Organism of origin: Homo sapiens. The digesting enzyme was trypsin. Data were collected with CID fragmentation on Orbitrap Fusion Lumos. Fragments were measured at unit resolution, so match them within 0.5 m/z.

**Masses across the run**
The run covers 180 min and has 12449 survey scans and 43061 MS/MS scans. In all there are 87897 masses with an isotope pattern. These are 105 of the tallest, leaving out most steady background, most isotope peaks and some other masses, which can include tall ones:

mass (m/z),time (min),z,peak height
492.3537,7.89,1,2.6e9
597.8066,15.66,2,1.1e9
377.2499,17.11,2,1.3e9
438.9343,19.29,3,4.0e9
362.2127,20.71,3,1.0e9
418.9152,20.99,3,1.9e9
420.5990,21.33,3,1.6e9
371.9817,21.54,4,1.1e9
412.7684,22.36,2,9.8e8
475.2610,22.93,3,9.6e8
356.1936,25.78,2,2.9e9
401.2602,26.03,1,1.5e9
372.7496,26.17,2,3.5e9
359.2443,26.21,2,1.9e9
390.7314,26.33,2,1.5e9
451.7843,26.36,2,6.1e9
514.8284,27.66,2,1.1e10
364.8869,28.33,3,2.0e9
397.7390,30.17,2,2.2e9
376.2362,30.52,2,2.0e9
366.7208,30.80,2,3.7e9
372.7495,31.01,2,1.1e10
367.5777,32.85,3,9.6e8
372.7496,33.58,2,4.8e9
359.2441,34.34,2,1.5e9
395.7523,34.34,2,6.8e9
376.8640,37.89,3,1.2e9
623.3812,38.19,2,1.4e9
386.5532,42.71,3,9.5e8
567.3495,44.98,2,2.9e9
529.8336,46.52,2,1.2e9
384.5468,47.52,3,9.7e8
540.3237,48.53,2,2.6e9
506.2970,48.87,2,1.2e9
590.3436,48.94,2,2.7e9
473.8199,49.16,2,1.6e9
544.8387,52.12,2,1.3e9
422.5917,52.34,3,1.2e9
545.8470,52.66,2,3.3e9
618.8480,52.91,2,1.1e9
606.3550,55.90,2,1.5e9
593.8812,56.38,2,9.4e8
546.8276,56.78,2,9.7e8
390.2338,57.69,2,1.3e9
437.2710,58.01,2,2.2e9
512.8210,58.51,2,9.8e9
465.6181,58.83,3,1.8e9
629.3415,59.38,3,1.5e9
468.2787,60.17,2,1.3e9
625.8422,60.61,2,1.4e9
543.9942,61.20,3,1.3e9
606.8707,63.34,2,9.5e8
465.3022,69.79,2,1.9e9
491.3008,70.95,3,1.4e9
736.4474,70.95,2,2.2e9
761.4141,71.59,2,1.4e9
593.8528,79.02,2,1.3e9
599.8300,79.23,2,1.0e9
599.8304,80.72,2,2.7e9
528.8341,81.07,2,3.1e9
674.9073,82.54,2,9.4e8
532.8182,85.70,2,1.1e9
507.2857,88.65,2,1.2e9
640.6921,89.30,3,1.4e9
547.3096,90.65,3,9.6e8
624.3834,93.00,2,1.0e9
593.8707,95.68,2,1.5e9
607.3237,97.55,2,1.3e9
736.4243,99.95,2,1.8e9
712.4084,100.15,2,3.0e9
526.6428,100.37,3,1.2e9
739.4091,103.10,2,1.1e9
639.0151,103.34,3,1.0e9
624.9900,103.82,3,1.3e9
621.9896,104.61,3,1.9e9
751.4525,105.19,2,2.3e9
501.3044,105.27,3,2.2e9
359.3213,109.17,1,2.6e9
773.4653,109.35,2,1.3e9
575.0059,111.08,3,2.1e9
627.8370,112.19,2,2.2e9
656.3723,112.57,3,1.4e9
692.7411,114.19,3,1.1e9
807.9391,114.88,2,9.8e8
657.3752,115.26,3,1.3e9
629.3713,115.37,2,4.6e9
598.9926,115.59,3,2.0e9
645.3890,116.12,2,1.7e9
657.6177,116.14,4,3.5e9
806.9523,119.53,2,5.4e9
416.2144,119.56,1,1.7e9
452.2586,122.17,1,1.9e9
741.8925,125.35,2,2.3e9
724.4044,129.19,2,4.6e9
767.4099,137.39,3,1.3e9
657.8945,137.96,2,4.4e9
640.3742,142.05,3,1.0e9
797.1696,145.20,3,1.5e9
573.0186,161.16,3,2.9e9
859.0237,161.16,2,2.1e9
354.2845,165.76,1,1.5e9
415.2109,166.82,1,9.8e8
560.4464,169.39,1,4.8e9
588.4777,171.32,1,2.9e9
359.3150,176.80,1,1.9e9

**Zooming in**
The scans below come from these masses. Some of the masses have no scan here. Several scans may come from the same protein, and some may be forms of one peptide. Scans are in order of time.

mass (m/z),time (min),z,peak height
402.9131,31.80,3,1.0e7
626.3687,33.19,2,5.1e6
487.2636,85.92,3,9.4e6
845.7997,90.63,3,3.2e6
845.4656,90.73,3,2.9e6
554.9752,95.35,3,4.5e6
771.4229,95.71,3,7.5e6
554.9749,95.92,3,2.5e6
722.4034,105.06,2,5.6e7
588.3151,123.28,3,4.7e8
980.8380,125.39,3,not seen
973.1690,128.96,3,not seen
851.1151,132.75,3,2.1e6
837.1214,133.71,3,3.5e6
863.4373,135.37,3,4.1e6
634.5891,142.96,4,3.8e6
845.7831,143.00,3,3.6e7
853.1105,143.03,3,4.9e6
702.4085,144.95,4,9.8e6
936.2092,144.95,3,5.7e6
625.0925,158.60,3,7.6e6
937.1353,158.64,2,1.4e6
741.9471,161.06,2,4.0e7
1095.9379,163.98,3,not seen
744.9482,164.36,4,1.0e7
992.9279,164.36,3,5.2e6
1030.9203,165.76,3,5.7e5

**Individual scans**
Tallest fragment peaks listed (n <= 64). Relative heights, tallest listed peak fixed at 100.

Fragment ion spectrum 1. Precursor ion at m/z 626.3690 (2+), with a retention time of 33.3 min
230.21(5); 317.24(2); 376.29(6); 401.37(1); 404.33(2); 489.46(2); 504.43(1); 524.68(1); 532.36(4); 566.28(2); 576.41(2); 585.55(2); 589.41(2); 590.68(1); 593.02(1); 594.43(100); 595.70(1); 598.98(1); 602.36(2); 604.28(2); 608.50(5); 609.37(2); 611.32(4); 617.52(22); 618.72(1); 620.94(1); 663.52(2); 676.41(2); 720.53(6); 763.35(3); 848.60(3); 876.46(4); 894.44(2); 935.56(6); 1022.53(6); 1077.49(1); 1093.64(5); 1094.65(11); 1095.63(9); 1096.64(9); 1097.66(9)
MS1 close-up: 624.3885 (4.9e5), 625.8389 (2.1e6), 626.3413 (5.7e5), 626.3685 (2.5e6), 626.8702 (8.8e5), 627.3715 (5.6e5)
Labelled peaks:
489.46 y2 +LK[TMT6plex]
576.41 y3 +S
663.52 y4 +S
720.53 y5 +G
848.60 y6 +Q
935.56 y7 +S
404.33 b2 +[TMT6plex]-SS
532.36 b3 +Q
589.41 b4 +G
676.41 b5 +S
763.35 b6 +S
876.46 b7 +L
617.52 parent-H2O^2+
Peptide call: [TMT6plex]-SSQGSSLK[TMT6plex], 99%

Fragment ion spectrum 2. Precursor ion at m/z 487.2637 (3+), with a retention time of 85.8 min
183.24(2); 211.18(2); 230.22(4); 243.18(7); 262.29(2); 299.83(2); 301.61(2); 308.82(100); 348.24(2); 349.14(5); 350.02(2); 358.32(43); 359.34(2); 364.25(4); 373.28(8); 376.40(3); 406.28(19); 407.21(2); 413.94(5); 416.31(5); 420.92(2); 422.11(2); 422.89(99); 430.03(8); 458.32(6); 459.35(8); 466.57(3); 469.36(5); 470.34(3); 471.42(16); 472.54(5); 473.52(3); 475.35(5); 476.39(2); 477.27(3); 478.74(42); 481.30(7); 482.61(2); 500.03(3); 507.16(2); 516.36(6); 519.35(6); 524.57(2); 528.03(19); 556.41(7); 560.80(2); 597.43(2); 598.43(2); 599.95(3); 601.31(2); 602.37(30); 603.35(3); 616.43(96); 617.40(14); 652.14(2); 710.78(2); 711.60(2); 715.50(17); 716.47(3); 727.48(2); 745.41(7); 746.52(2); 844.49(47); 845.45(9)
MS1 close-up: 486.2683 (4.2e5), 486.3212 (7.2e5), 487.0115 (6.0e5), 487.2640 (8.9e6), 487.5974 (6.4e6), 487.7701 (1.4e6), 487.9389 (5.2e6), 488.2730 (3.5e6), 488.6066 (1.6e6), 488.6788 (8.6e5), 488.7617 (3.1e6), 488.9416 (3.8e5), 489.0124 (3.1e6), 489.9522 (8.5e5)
Labelled peaks:
349.14 y3 +SSR
406.28 y4 +G
519.35 y5 +L
616.43 y6 +P
308.82 y6^2+
745.41 y7 +E
373.28 y7^2+
602.37 b4
715.50 b5 +L
358.32 b5^2+
844.49 b6 +E
422.89 b6^2+
528.03 b8^2+ +PL
556.41 b9^2+ +G
599.95 b10^2+ +S
598.43 y6-H2O
471.42 b3 or b7^2+
350.02 y3 iso1
407.21 y4 iso1
603.35 b4 iso1
617.40 y6 iso1
716.47 b5 iso1
746.52 y7 iso1
845.45 b6 iso1
Peptide call: [TMT6plex]-SPGMLEPLGSSR, 99%

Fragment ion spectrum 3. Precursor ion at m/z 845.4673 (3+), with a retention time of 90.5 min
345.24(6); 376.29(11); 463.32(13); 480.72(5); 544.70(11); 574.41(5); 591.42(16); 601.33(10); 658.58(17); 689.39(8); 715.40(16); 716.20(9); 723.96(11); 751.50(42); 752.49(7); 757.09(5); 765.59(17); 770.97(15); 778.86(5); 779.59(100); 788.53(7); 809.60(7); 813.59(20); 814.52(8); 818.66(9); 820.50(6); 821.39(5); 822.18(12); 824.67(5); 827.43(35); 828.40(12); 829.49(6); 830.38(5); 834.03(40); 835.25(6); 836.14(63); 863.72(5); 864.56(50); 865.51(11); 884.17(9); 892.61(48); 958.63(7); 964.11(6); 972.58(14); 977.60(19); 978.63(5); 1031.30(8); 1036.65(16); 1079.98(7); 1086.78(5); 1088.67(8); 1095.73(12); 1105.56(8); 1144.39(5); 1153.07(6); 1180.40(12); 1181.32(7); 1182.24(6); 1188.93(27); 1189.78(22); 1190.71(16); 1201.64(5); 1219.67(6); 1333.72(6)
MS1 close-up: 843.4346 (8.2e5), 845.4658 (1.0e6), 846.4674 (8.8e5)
Labelled peaks:
376.29 y1 +K[TMT6plex]
463.32 y2 +S
591.42 y3 +Q
751.50 y4 +C[Carbamidomethyl]
864.56 y5 +L
977.60 y6 +I
1105.56 y7 +Q
1219.67 y8 +N
1333.72 y9 +N
723.96 y10^2+ +L
1031.30 y13^2+ +K[TMT6plex]EQ
1095.73 y14^2+ +E
345.24 b1 +[TMT6plex]-D
1088.67 b5
1201.64 b6 +L
779.59 b9^2+ +NNQ
836.14 b10^2+ +I
892.61 b11^2+ +L
972.58 b12^2+ +C[Carbamidomethyl]
1036.65 b13^2+ +Q
574.41 y3-NH3
1086.78 y14-H2O^2+
813.59 b3-H2O
601.33 b6^2+ or y8-H2O^2+
658.58 b7^2+ or y9-H2O^2+
827.43 b10-H2O^2+ or b10-NH3^2+
752.49 y4 iso1
865.51 y5 iso1
978.63 y6 iso1
Peptide call: [TMT6plex]-DEK[TMT6plex]EQLNNQILC[Carbamidomethyl]QSK[TMT6plex], 99%

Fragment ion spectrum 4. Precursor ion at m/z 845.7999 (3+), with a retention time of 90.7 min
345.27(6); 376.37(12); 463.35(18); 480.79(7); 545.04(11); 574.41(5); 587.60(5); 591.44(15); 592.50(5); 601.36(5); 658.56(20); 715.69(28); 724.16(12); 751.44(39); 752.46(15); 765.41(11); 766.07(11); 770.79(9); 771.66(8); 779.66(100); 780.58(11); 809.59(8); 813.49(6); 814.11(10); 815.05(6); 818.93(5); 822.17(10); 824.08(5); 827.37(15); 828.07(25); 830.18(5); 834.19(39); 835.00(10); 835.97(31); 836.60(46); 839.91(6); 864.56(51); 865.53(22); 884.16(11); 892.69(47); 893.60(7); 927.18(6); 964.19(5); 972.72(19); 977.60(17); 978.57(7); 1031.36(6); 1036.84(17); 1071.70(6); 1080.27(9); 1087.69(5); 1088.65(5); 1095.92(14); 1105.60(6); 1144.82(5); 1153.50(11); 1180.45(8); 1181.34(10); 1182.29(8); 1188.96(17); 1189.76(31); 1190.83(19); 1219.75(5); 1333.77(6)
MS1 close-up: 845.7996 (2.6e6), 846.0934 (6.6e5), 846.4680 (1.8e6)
Labelled peaks:
376.37 y1 +K[TMT6plex]
463.35 y2 +S
591.44 y3 +Q
751.44 y4 +C[Carbamidomethyl]
864.56 y5 +L
977.60 y6 +I
1105.60 y7 +Q
1219.75 y8 +N
1333.77 y9 +N
724.16 y10^2+ +L
1031.36 y13^2+ +K[TMT6plex]EQ
1095.92 y14^2+ +E
345.27 b1 +[TMT6plex]-D
480.79 b4^2+ +EK[TMT6plex]E
1088.65 b5 +Q
715.69 b8^2+ +LNN
779.66 b9^2+ +Q
835.97 b10^2+ +I
892.69 b11^2+ +L
972.72 b12^2+ +C[Carbamidomethyl]
1036.84 b13^2+ +Q
1080.27 b14^2+ +S
574.41 y3-NH3
813.49 b3-H2O
545.04 b5^2+ or y7-NH3^2+
658.56 b7^2+ or y9-H2O^2+
592.50 y3 iso1
752.46 y4 iso1
865.53 y5 iso1
978.57 y6 iso1
Peptide call: [TMT6plex]-DEK[TMT6plex]EQLNNQILC[Carbamidomethyl]QSK[TMT6plex] with an M+1 precursor, 99%

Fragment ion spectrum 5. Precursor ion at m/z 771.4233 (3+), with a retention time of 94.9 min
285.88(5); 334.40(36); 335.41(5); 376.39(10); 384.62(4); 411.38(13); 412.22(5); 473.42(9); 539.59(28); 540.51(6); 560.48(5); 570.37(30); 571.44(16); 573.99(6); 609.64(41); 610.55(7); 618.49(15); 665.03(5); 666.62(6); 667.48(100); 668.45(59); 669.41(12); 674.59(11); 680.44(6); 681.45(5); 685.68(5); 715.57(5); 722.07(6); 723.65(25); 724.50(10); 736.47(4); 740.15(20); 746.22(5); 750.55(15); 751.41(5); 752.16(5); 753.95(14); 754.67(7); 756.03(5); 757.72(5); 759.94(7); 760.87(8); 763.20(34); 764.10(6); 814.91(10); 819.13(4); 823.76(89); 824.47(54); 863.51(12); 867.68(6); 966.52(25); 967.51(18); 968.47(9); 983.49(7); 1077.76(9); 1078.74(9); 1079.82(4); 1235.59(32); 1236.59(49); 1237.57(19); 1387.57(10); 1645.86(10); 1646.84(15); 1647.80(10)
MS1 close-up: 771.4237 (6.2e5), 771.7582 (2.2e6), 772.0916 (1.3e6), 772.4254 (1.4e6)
Labelled peaks:
376.39 y1 +K[TMT6plex]
473.42 y2 +P
570.37 y3 +P
285.88 y3^2+
667.48 y4 +P
334.40 y4^2+
867.68 y6 +VT
1077.76 y8 +PL
539.59 y8^2+
966.52 b7
1235.59 b10 +PTA
618.49 b10^2+
723.65 b12^2+ +PL
1645.86 b14 +VT
823.76 b14^2+
750.55 y5-H2O
665.03 y11-H2O^2+
573.99 b9-H2O^2+
609.64 b10-H2O^2+
967.51 b7 iso1
Peptide call: [TMT6plex]-NTSSSMEPTAPLVTPPPK[TMT6plex], 90%

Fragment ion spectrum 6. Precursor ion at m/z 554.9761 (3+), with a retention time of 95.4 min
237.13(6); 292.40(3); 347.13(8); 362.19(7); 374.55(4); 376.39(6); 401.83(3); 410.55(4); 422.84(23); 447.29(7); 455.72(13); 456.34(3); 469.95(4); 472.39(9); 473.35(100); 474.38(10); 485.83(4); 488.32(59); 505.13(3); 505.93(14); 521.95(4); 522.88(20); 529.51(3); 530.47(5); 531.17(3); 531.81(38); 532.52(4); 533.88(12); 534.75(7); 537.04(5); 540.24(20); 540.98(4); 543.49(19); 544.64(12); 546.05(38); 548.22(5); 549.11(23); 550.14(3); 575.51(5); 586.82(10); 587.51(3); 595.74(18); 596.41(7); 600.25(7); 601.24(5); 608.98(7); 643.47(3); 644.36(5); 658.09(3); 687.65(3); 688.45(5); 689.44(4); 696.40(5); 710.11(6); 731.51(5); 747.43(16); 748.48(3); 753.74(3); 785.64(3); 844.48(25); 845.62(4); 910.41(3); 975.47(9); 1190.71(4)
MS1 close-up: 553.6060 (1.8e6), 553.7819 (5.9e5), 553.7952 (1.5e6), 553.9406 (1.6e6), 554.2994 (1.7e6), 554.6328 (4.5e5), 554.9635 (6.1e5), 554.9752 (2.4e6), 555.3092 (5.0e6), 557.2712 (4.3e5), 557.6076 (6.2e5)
Labelled peaks:
376.39 y1 +K[TMT6plex]
688.45 y4 +SQP
410.55 y5^2+ +M
731.51 b5
844.48 b6 +I
422.84 b6^2+
975.47 b7 +M
488.32 b7^2+
644.36 b10^2+ +SQP
473.35 y2 or b3
586.82 b9-H2O^2+ or y8-H2O^2+
595.74 y8^2+ or b9^2+
549.11 parent-H2O^3+
845.62 b6 iso1
Peptide call: [TMT6plex]-GSVEEIMSQPK[TMT6plex], 99%

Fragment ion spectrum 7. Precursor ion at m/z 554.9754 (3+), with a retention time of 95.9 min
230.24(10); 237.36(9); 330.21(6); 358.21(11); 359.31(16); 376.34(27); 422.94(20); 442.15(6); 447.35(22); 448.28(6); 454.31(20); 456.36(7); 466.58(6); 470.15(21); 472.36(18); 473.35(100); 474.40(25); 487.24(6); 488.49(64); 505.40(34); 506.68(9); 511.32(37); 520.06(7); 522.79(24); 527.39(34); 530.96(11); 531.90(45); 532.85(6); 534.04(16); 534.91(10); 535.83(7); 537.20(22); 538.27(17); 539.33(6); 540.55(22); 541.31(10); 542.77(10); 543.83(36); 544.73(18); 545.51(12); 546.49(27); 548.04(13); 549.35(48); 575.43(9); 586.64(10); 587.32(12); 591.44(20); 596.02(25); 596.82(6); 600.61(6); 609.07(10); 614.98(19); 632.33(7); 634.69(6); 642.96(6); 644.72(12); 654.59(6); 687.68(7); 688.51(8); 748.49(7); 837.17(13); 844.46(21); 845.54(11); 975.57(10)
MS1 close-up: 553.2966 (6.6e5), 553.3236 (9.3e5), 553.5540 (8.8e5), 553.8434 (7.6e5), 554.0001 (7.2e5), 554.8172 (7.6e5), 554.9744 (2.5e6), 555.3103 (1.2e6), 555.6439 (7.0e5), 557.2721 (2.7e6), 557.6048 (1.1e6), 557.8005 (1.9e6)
Same precursor as scan 6. Shared peaks include that scan's b6, b6^2+, b7, b7^2+, y1 and y4.
Labelled peaks:
376.34 y1 +K[TMT6plex]
688.51 y4 +SQP
844.46 b6
422.94 b6^2+
975.57 b7 +M
488.49 b7^2+
359.31 y1-NH3
237.36 y2^2+ or b3^2+
473.35 y2 or b3
596.02 y8^2+ or b9^2+
549.35 parent-H2O^3+
845.54 b6 iso1
Peptide call: [TMT6plex]-GSVEEIMSQPK[TMT6plex], 99%

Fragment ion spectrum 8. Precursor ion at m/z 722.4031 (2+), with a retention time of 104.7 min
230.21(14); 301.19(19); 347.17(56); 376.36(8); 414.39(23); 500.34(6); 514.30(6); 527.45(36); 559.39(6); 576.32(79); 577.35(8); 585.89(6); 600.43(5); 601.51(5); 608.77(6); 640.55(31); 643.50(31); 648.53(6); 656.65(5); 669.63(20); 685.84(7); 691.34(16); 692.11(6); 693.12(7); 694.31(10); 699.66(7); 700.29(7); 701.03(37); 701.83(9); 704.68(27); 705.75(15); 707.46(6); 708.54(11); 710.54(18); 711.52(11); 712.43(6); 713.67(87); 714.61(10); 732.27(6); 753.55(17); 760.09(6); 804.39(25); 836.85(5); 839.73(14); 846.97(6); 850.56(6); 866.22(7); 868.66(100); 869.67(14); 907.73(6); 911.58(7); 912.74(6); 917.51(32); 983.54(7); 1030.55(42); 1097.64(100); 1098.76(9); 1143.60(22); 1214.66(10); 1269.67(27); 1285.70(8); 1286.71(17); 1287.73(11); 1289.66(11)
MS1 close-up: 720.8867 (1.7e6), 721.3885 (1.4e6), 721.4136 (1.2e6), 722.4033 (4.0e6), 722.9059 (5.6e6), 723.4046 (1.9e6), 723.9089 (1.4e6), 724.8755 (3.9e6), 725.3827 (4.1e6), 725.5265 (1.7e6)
Labelled peaks:
347.17 y3 +GDR
576.32 y5 +ND
691.34 y6 +D
804.39 y7 +L
917.51 y8 +I
1030.55 y9 +L
1143.60 y10 +I
301.19 b1 +[TMT6plex]-A
414.39 b2 +I
527.45 b3 +L
640.55 b4 +I
753.55 b5 +L
868.66 b6 +D
1097.64 b8 +ND
1269.67 b10 +GD
559.39 y5-NH3
850.56 b6-H2O
713.67 parent-H2O^2+
577.35 y5 iso1
869.67 b6 iso1
1098.76 b8 iso1
Peptide call: [TMT6plex]-AILILDNDGDR, 99%

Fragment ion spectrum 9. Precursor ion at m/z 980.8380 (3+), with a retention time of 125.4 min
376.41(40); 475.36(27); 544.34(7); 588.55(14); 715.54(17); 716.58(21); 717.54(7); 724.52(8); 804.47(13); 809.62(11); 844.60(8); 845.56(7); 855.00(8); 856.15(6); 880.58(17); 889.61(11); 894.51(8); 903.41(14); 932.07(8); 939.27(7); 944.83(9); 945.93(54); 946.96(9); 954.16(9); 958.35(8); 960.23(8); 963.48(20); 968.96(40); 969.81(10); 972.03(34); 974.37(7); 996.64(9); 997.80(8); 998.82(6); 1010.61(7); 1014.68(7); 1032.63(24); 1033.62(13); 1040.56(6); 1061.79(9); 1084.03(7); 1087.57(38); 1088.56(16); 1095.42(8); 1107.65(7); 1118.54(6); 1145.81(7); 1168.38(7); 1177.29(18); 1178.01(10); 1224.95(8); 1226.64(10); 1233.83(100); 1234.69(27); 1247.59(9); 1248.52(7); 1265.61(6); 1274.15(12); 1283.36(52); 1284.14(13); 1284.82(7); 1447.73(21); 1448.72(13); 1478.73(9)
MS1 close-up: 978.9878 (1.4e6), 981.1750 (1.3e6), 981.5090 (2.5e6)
Labelled peaks:
376.41 y1 +K[TMT6plex]
475.36 y2 +V
588.55 y3 +I
716.58 y4 +Q
844.60 y5 +Q
1032.63 y7 +ST
1145.81 y8 +L
1084.03 y17^2+
903.41 b6
974.37 b7 +A
1087.57 b8 +I
1247.59 b9 +C[Carbamidomethyl]
1447.73 b11 +SL
724.52 b11^2+
855.00 b13^2+ +C[Carbamidomethyl]T
1233.83 b20^2+
1283.36 b21^2+ +V
1014.68 y7-H2O
1010.61 y16-H2O^2+
715.54 b11-H2O^2+
889.61 b14-H2O^2+
1274.15 b21-H2O^2+
945.93 y6 or b15-H2O^2+
1177.29 y19^2+ or b19^2+
717.54 y4 iso1
1033.62 y7 iso1
1088.56 b8 iso1
1248.52 b9 iso1
1448.72 b11 iso1
Peptide call: [TMT6plex]-TQEDAEAIC[Carbamidomethyl]SLC[Carbamidomethyl]TSLSTQQIVK[TMT6plex], 99%

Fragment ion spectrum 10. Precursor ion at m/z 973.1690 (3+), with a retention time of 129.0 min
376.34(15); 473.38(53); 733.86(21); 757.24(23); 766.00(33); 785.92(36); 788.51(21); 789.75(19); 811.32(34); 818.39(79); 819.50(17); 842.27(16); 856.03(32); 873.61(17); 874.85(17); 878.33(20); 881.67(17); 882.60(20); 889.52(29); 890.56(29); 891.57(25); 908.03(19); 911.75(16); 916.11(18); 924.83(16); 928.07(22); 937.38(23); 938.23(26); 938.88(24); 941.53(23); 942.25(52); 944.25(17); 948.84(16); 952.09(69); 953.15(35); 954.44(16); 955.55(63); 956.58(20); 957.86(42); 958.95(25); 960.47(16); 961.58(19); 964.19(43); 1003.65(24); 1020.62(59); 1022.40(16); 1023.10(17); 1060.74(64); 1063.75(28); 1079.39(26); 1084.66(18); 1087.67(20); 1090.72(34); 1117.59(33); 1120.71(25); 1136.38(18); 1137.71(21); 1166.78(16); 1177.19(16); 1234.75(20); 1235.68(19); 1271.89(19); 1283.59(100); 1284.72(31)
Labelled peaks: none made
Peptide call: no confident match

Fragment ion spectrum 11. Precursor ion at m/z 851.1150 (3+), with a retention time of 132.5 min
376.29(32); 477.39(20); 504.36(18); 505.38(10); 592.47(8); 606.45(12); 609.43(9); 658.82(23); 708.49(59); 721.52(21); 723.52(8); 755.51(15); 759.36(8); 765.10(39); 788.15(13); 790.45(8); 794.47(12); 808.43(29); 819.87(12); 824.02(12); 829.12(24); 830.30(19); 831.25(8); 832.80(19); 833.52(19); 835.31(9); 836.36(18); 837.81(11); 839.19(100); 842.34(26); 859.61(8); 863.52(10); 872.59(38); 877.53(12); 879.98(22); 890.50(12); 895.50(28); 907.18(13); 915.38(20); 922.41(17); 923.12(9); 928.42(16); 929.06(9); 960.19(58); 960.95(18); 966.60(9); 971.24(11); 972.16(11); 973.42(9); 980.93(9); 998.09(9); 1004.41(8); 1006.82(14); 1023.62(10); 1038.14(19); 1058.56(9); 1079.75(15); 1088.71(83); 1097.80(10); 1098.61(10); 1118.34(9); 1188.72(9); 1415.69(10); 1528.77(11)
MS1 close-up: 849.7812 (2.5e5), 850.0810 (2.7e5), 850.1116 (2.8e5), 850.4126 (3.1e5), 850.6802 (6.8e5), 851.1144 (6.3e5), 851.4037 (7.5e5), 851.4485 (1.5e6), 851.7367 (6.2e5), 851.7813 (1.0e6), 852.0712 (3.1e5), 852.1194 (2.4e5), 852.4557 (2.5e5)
Labelled peaks:
376.29 y1 +K[TMT6plex]
477.39 y2 +T
606.45 y3 +E
721.52 y4 +D
808.43 y5 +S
895.50 y6 +S
1023.62 y7 +Q
755.51 b5
1058.56 b8 +GM[Oxidation]V
658.82 b10^2+ +EE
1415.69 b11 +V
708.49 b11^2+
1528.77 b12 +L
765.10 b12^2+
829.12 b13^2+ +Q
872.59 b14^2+ +S
1038.14 b17^2+ +SDE
1088.71 b18^2+ +T
790.45 y5-H2O
877.53 y6-H2O
794.47 b6-H2O
863.52 b14-H2O^2+
907.18 b15-H2O^2+
1079.75 b18-H2O^2+
Peptide call: [TMT6plex]-NALNIGM[Oxidation]VEEVLQSSDETK[TMT6plex], 99%

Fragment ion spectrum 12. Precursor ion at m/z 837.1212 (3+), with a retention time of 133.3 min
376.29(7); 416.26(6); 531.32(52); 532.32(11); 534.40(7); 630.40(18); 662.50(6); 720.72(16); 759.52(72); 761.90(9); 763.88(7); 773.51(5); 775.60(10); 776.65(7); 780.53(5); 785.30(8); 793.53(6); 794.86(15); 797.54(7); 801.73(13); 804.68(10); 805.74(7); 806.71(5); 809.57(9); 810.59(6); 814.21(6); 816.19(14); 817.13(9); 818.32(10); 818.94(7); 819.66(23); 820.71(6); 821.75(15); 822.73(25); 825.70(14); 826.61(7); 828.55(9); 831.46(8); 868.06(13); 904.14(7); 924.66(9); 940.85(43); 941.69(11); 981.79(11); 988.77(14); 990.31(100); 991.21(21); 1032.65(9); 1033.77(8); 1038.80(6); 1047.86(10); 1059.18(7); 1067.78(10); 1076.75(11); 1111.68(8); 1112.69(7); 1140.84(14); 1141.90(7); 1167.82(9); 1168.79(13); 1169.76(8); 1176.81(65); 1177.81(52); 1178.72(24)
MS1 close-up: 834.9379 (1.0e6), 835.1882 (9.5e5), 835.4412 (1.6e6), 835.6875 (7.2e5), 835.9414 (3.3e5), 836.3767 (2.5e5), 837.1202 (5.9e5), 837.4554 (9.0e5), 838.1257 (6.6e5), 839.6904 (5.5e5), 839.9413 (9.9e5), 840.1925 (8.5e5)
Labelled peaks: none made
Peptide call: unknown

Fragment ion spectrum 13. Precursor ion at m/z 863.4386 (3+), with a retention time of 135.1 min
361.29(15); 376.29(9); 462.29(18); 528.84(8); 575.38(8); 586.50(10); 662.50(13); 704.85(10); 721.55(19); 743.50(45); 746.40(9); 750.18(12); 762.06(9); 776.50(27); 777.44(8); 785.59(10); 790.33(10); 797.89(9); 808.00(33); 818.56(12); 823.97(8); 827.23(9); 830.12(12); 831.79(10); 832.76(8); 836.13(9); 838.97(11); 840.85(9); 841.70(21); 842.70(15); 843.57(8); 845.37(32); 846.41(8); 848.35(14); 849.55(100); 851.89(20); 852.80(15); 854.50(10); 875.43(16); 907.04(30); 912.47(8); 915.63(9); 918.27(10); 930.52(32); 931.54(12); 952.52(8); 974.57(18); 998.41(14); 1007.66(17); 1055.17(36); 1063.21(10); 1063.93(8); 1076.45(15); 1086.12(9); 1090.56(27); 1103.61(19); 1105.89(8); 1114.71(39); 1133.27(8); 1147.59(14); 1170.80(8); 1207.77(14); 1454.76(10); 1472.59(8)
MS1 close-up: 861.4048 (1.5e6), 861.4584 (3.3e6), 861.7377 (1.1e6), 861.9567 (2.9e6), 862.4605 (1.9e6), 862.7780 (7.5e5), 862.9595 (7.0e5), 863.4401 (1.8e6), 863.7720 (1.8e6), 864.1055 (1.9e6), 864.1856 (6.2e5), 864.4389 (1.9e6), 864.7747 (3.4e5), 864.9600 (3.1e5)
Labelled peaks:
361.29 y3 +GER
462.29 y4 +T
575.38 y5 +I
662.50 y6 +S
776.50 y7 +N
875.43 y8 +V
974.57 y9 +V
1103.61 y10 +E
721.55 y13^2+ +PQL
750.18 y14^2+ +G
830.12 y15^2+ +C[Carbamidomethyl]
586.50 b4
746.40 b5 +C[Carbamidomethyl]
930.52 b7 +LA
1090.56 b8 +C[Carbamidomethyl]
1147.59 b9 +G
743.50 b12^2+ +PQL
808.00 b13^2+ +E
907.04 b15^2+ +VV
1007.66 b17^2+ +NS
1114.71 b19^2+ +IT
1207.77 b21^2+ +GE
1055.17 b18-H2O^2+
777.44 y7 iso1
931.54 b7 iso1
Peptide call: [TMT6plex]-N[Deamidated]GLAC[Carbamidomethyl]LAC[Carbamidomethyl]GPQLEVVNSITGER, 95%

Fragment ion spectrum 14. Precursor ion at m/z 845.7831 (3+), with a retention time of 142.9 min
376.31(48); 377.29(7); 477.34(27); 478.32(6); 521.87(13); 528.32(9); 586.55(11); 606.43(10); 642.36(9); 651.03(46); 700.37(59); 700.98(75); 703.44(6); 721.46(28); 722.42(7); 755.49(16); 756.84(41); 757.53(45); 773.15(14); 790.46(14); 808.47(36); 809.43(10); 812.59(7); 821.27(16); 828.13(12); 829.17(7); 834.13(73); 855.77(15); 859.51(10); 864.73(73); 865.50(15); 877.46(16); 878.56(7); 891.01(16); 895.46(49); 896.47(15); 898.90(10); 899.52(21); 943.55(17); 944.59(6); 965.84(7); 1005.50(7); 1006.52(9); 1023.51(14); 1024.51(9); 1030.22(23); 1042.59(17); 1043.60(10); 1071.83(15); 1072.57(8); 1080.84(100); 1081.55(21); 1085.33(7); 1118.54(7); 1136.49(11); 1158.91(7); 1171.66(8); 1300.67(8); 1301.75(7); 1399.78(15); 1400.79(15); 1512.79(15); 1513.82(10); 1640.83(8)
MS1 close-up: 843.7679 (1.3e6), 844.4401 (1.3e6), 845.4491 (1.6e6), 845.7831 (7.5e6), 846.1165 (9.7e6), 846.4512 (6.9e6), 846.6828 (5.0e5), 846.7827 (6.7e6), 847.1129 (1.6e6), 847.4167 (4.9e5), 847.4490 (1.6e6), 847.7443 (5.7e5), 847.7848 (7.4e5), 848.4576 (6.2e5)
Compared with scan 11, the neutral mass is about 16.00 Da lighter. The peaks in common include scan 11's b5, y1, y2, y3, y4, y5, y6 and y7. Moved by the same mass, divided by the ion's charge: that scan's b8 to 1042.59, b10^2+ to 651.03, b11 to 1399.78, b11^2+ to 700.37, b12 to 1512.79.
Labelled peaks:
376.31 y1 +K[TMT6plex]
477.34 y2 +T
606.43 y3 +E
721.46 y4 +D
808.47 y5 +S
895.46 y6 +S
1023.51 y7 +Q
1136.49 y8 +L
891.01 y14^2+
528.32 b3 +[TMT6plex]-NAL
642.36 b4 +N
755.49 b5 +I
812.59 b6 +G
943.55 b7 +M
1042.59 b8 +V
521.87 b8^2+
1171.66 b9 +E
586.55 b9^2+
1300.67 b10 +E
651.03 b10^2+
1399.78 b11 +V
700.37 b11^2+
1512.79 b12 +L
756.84 b12^2+
1640.83 b13 +Q
821.27 b13^2+
864.73 b14^2+ +S
965.84 b16^2+ +SD
1030.22 b17^2+ +E
1080.84 b18^2+ +T
703.44 y4-H2O
790.46 y5-H2O
877.46 y6-H2O
1005.50 y7-H2O
1006.52 y7-NH3
1118.54 y8-H2O
855.77 b14-H2O^2+
898.90 b15-H2O^2+
1071.83 b18-H2O^2+
377.29 y1 iso1
478.32 y2 iso1
722.42 y4 iso1
809.43 y5 iso1
878.56 y6-H2O iso1
896.47 y6 iso1
944.59 b7 iso1
1024.51 y7 iso1
1043.60 b8 iso1
1301.75 b10 iso1
1400.79 b11 iso1
1513.82 b12 iso1
Peptide call: [TMT6plex]-NALNIGMVEEVLQSSDETK[TMT6plex], 99%

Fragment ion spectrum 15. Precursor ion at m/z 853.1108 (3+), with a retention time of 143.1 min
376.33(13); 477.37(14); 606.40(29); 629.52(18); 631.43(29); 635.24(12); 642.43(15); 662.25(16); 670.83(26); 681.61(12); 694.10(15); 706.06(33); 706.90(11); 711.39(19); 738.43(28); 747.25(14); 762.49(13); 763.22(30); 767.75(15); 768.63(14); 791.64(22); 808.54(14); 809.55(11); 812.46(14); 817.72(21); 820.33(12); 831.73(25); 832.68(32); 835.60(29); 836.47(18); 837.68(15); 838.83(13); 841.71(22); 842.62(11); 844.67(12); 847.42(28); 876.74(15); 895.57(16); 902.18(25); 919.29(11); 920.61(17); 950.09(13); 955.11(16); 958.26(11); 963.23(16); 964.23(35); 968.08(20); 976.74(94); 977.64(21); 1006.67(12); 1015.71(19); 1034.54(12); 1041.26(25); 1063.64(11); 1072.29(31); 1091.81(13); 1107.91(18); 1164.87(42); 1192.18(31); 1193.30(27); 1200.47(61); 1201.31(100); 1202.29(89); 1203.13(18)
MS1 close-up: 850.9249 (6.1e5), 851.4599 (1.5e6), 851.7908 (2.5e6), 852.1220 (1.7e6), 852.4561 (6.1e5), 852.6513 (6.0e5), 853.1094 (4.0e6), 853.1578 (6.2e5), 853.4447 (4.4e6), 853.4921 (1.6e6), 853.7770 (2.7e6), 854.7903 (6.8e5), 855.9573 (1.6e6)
Against scan 14, this peptide measures about 21.98 Da heavier. The peaks in common include that scan's b4, b6, y1, y2, y3, y5 and y6. Moved by the same mass, divided by the ion's charge: scan 14's b11^2+ to 711.39, b16^2+ to 976.74, b17^2+ to 1041.26, b18^2+ to 1091.81, y14^2+ to 902.18.
Labelled peaks:
376.33 y1 +K[TMT6plex]
477.37 y2 +T
606.40 y3 +E
808.54 y5 +SD
895.57 y6 +S
694.10 y10^2+
902.18 y14^2+
1015.71 y16^2+ +NI
1072.29 y17^2+ +L
1107.91 y18^2+ +A
642.43 b4
812.46 b6 +IG
711.39 b11^2+
919.29 b15^2+
976.74 b16^2+ +D
1041.26 b17^2+ +E
1091.81 b18^2+ +T
738.43 b5-NH3
847.42 parent-H2O^3+
Peptide call: [TMT6plex]-NALNIGMVEEVLQSSDETK[TMT6plex] and a sodium ion in place of a proton (+21.982 Da), position not fixed by the fragments, 90%

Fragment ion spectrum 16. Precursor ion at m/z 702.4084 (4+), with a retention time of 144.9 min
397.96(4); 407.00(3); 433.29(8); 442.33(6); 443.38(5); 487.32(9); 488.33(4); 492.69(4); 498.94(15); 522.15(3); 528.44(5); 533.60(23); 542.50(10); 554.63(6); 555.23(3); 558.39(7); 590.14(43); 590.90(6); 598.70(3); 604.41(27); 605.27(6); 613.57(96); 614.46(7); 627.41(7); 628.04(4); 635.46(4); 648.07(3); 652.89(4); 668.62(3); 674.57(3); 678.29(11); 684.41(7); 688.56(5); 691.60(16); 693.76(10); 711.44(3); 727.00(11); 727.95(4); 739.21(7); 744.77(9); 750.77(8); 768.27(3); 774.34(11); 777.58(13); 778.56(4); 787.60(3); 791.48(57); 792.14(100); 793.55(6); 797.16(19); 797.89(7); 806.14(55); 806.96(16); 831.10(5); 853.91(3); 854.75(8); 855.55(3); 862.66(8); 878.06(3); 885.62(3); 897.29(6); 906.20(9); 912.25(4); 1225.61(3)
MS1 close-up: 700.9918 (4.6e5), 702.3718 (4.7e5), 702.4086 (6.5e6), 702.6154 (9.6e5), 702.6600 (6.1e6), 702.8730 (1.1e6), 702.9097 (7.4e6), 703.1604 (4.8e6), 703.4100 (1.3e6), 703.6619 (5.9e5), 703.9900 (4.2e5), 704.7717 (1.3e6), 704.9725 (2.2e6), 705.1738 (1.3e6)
Labelled peaks:
487.32 y5
558.39 y6 +A
1225.61 y13
613.57 y13^2+
691.60 y14^2+ +R
727.00 y15^2+ +A
777.58 y16^2+ +T
806.14 y17^2+ +G
862.66 y18^2+ +L
906.20 y19^2+ +S
711.44 b5
498.94 b8^2+ +TAI
542.50 b9^2+ +S
791.48 b14^2+
797.16 y17-H2O^2+
604.41 y13-H2O^2+ or y19^3+
488.33 y5 iso1
Peptide call: [TMT6plex]-IALALTAISLGTARPPPSMSAAGLAAR, 90%

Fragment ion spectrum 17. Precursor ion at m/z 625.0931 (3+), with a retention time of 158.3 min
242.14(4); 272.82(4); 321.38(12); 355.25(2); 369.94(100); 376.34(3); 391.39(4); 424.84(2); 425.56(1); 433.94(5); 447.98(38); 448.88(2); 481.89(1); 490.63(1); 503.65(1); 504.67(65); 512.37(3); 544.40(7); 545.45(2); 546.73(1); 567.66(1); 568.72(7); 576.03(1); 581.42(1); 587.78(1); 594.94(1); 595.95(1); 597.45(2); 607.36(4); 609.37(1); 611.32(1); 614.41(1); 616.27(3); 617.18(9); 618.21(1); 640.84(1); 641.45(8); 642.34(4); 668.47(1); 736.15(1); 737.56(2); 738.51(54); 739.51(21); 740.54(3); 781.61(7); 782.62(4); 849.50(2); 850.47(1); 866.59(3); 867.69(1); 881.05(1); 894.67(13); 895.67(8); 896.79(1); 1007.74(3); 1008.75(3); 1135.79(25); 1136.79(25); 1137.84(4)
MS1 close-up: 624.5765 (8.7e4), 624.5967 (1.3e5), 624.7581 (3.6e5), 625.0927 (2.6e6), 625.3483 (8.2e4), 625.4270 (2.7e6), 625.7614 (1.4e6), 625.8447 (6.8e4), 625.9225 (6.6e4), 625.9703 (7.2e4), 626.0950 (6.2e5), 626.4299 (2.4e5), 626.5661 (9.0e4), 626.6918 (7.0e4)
Labelled peaks:
376.34 y1 +K[TMT6plex]
544.40 y3 +PA
272.82 y3^2+
641.45 y4 +P
321.38 y4^2+
738.51 y5 +P
369.94 y5^2+
866.59 y6 +Q
433.94 y6^2+
781.61 b5
894.67 b6 +L
447.98 b6^2+
1007.74 b7 +L
504.67 b7^2+
1135.79 b8 +Q
568.72 b8^2+
617.18 b9^2+ +P
545.45 y3 iso1
642.34 y4 iso1
739.51 y5 iso1
782.62 b5 iso1
867.69 y6 iso1
895.67 b6 iso1
Peptide call: [TMT6plex]-VLLLLLLQPPPAK[TMT6plex], 99%

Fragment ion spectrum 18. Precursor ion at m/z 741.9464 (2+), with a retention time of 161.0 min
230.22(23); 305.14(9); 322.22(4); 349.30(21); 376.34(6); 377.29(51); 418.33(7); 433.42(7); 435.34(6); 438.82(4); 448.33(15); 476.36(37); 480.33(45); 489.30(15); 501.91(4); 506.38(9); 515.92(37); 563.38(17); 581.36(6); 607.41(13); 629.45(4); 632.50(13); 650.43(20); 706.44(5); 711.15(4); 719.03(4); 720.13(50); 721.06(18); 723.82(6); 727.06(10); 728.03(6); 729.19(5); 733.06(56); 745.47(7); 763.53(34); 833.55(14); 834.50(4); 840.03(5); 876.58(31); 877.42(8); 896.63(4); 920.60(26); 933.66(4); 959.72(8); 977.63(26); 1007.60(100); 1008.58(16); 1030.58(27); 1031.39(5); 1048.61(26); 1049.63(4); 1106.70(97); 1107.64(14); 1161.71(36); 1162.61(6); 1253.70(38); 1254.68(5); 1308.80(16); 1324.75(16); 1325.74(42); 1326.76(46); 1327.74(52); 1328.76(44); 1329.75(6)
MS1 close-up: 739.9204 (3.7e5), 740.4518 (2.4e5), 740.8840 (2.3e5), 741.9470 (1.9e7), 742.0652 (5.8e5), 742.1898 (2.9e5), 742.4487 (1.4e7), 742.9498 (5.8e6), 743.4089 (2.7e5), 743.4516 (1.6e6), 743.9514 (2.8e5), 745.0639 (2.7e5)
Labelled peaks:
322.22 y2 +FR
435.34 y3 +L
506.38 y4 +A
607.41 y5 +T
833.55 y7 +LL
920.60 y8 +S
1007.60 y9 +S
1106.70 y10 +V
377.29 b1 +[TMT6plex]-F
476.36 b2 +V
563.38 b3 +S
650.43 b4 +S
763.53 b5 +L
876.58 b6 +L
977.63 b7 +T
1048.61 b8 +A
1161.71 b9 +L
1308.80 b10 +F
305.14 y2-NH3
418.33 y3-NH3
489.30 y4-NH3
632.50 b4-H2O
745.47 b5-H2O
959.72 b7-H2O
1030.58 b8-H2O
349.30 a1
448.33 a2
733.06 parent-H2O^2+
834.50 y7 iso1
877.42 b6 iso1
1008.58 y9 iso1
1031.39 b8-H2O iso1
1049.63 b8 iso1
1107.64 y10 iso1
1162.61 b9 iso1
Peptide call: [TMT6plex]-FVSSLLTALFR, 99%

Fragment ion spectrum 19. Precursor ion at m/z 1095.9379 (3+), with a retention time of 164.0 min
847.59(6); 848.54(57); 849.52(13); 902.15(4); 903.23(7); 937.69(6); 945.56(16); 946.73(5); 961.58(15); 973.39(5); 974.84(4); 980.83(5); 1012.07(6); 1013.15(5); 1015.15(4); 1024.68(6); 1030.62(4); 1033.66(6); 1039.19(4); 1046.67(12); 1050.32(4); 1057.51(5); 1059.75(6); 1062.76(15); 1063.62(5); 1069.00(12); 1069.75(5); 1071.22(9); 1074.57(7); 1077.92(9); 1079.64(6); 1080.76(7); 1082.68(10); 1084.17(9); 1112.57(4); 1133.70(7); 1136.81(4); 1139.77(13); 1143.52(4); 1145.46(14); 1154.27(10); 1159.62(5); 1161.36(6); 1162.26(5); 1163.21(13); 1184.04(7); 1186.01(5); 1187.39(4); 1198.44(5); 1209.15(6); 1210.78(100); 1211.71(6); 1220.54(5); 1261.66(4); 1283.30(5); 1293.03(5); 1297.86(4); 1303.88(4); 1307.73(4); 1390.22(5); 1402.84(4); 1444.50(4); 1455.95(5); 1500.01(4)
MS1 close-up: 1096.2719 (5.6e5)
Labelled peaks:
848.54 y5
961.58 y6 +L
1062.76 y7 +T
1133.70 y8 +A
1307.73 y10 +SS
945.56 b6
1046.67 b7 +T
1500.01 b12
1163.21 b21^2+
1154.27 b21-H2O^2+
1210.78 b22-H2O^2+
849.52 y5 iso1
1063.62 y7 iso1
Peptide call: [TMT6plex]-FLWGIVTPLATAFGTSSSSATLPLMMK[TMT6plex], 90%

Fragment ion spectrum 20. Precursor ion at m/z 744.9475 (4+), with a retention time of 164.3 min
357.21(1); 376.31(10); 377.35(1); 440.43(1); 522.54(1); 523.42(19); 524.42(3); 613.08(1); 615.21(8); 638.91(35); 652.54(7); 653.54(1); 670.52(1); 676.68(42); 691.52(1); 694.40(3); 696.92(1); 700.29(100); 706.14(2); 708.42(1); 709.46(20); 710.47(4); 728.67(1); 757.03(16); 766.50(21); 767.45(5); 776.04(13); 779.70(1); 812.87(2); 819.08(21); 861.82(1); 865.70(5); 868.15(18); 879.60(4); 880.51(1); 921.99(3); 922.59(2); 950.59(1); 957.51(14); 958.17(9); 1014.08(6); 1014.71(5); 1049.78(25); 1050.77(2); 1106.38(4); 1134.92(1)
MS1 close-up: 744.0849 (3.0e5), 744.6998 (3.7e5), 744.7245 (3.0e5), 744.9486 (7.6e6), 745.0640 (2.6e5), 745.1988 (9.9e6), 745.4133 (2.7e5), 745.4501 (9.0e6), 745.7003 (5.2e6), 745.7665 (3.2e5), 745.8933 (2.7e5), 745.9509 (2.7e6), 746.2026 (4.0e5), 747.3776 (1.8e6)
Labelled peaks:
376.31 y1 +K[TMT6plex]
523.42 y2 +F
652.54 y3 +E
709.46 y4 +G
766.50 y5 +G
879.60 y6 +I
706.14 b9^2+
865.70 b12^2+ +FGD
921.99 b13^2+ +I
957.51 b14^2+ +A
1014.08 b15^2+ +L
1049.78 b16^2+ +A
1106.38 b17^2+ +I
868.15 y15-H2O^2+
377.35 y1 iso1
524.42 y2 iso1
653.54 y3 iso1
767.45 y5 iso1
880.51 y6 iso1
Peptide call: [TMT6plex]-SVK[TMT6plex]PQILSVFGDIALAIGGEFK[TMT6plex], 99%

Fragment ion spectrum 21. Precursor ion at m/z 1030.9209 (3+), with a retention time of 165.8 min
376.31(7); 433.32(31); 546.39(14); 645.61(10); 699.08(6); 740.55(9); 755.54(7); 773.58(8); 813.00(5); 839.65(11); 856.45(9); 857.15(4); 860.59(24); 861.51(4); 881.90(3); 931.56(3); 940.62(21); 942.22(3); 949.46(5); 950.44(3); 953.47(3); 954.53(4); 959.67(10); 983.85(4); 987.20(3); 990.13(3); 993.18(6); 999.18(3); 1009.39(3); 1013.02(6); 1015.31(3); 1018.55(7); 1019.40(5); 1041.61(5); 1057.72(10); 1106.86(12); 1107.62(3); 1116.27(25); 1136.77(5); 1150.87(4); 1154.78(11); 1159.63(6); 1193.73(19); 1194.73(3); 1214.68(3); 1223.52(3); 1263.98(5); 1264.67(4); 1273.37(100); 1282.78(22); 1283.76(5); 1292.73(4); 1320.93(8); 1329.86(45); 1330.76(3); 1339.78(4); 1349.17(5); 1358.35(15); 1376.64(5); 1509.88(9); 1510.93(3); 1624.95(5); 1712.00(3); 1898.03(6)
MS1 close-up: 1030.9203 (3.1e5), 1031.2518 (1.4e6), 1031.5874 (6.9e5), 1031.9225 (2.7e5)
Labelled peaks:
376.31 y1 +K[TMT6plex]
433.32 y2 +G
546.39 y3 +L
645.61 y4 +V
773.58 y5 +Q
860.59 y6 +S
959.67 y7 +V
1106.86 y8 +F
1193.73 y9 +S
1292.73 y10 +V
740.55 b5
839.65 b6 +V
954.53 b7 +D
1041.61 b8 +S
1154.78 b9 +L
1282.78 b10 +Q
1339.78 b11 +G
1509.88 b13 +GL
1624.95 b14 +D
813.00 b14^2+
1712.00 b15 +S
856.45 b15^2+
1898.03 b17 +SV
993.18 b18^2+ +S
1116.27 b20^2+ +FV
1159.63 b21^2+ +S
1273.37 b23^2+ +QV
1329.86 b24^2+ +L
1358.35 b25^2+ +G
1136.77 b9-H2O
940.62 b17-H2O^2+
1057.72 b19-H2O^2+
1150.87 b21-H2O^2+
1214.68 b22-H2O^2+
1320.93 b24-H2O^2+
861.51 y6 iso1
1194.73 y9 iso1
1283.76 b10 iso1
1510.93 b13 iso1
Peptide call: [TMT6plex]-VLQAVVDSLQGGLDSSVSFVSQVLGK[TMT6plex], 99%

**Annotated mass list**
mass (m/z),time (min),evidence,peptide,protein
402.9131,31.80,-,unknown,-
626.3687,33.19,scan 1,[TMT6plex]-SSQGSSLK[TMT6plex],TEX2
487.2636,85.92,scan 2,[TMT6plex]-SPGMLEPLGSSR,SRRM2
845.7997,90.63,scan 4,[TMT6plex]-DEK[TMT6plex]EQLNNQILC[Carbamidomethyl]QSK[TMT6plex] with an M+1 precursor,MYO5B
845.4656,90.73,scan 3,[TMT6plex]-DEK[TMT6plex]EQLNNQILC[Carbamidomethyl]QSK[TMT6plex],MYO5B
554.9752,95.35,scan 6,[TMT6plex]-GSVEEIMSQPK[TMT6plex],TEX2
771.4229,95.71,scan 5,[TMT6plex]-NTSSSMEPTAPLVTPPPK[TMT6plex],TDRKH
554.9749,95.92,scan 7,[TMT6plex]-GSVEEIMSQPK[TMT6plex],TEX2
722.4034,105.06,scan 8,[TMT6plex]-AILILDNDGDR,COPZ1
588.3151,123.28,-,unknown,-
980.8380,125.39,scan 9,[TMT6plex]-TQEDAEAIC[Carbamidomethyl]SLC[Carbamidomethyl]TSLSTQQIVK[TMT6plex],MYO5B
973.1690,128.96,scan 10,unknown,-
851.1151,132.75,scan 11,[TMT6plex]-NALNIGM[Oxidation]VEEVLQSSDETK[TMT6plex],ECHDC1
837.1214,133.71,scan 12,unknown,-
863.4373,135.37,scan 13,[TMT6plex]-N[Deamidated]GLAC[Carbamidomethyl]LAC[Carbamidomethyl]GPQLEVVNSITGER,AHCTF1
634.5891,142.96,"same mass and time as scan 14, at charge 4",[TMT6plex]-NALNIGMVEEVLQSSDETK[TMT6plex],ECHDC1
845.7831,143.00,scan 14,[TMT6plex]-NALNIGMVEEVLQSSDETK[TMT6plex],ECHDC1
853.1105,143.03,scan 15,"[TMT6plex]-NALNIGMVEEVLQSSDETK[TMT6plex] and a sodium ion in place of a proton (+21.982 Da), position not fixed by the fragments",ECHDC1
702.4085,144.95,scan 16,[TMT6plex]-IALALTAISLGTARPPPSMSAAGLAAR,SRRM2
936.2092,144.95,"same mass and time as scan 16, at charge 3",[TMT6plex]-IALALTAISLGTARPPPSMSAAGLAAR,SRRM2
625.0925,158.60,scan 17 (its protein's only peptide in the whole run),[TMT6plex]-VLLLLLLQPPPAK[TMT6plex],F8A1 (rests on one peptide)
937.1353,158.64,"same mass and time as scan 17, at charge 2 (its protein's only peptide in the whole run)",[TMT6plex]-VLLLLLLQPPPAK[TMT6plex],F8A1 (rests on one peptide)
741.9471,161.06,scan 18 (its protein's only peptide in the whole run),[TMT6plex]-FVSSLLTALFR,FANCI (rests on one peptide)
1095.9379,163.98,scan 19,[TMT6plex]-FLWGIVTPLATAFGTSSSSATLPLMMK[TMT6plex],SLC1A5
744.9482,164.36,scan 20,[TMT6plex]-SVK[TMT6plex]PQILSVFGDIALAIGGEFK[TMT6plex],KPNB1
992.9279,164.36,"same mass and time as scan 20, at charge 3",[TMT6plex]-SVK[TMT6plex]PQILSVFGDIALAIGGEFK[TMT6plex],KPNB1
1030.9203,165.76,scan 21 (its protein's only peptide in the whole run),[TMT6plex]-VLQAVVDSLQGGLDSSVSFVSQVLGK[TMT6plex],TELO2 (rests on one peptide)

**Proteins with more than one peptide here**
- Scans 1, 6 and 7: 2 peptides of Testis-expressed protein 2 (TEX2, Q8IWB9). These scans cover residues 384-391 and 750-760 of its 1127 residues.
- Scans 2 and 16: 2 peptides of Serine/arginine repetitive matrix protein 2 (SRRM2, Q9UQ35). These scans cover residues 2132-2143 and 2181-2207 of its 2752 residues.
- Scans 3, 4 and 9: 2 peptides of Unconventional myosin-Vb (MYO5B, Q9ULV0). These scans cover residues 1029-1043 and 1753-1774 of its 1848 residues.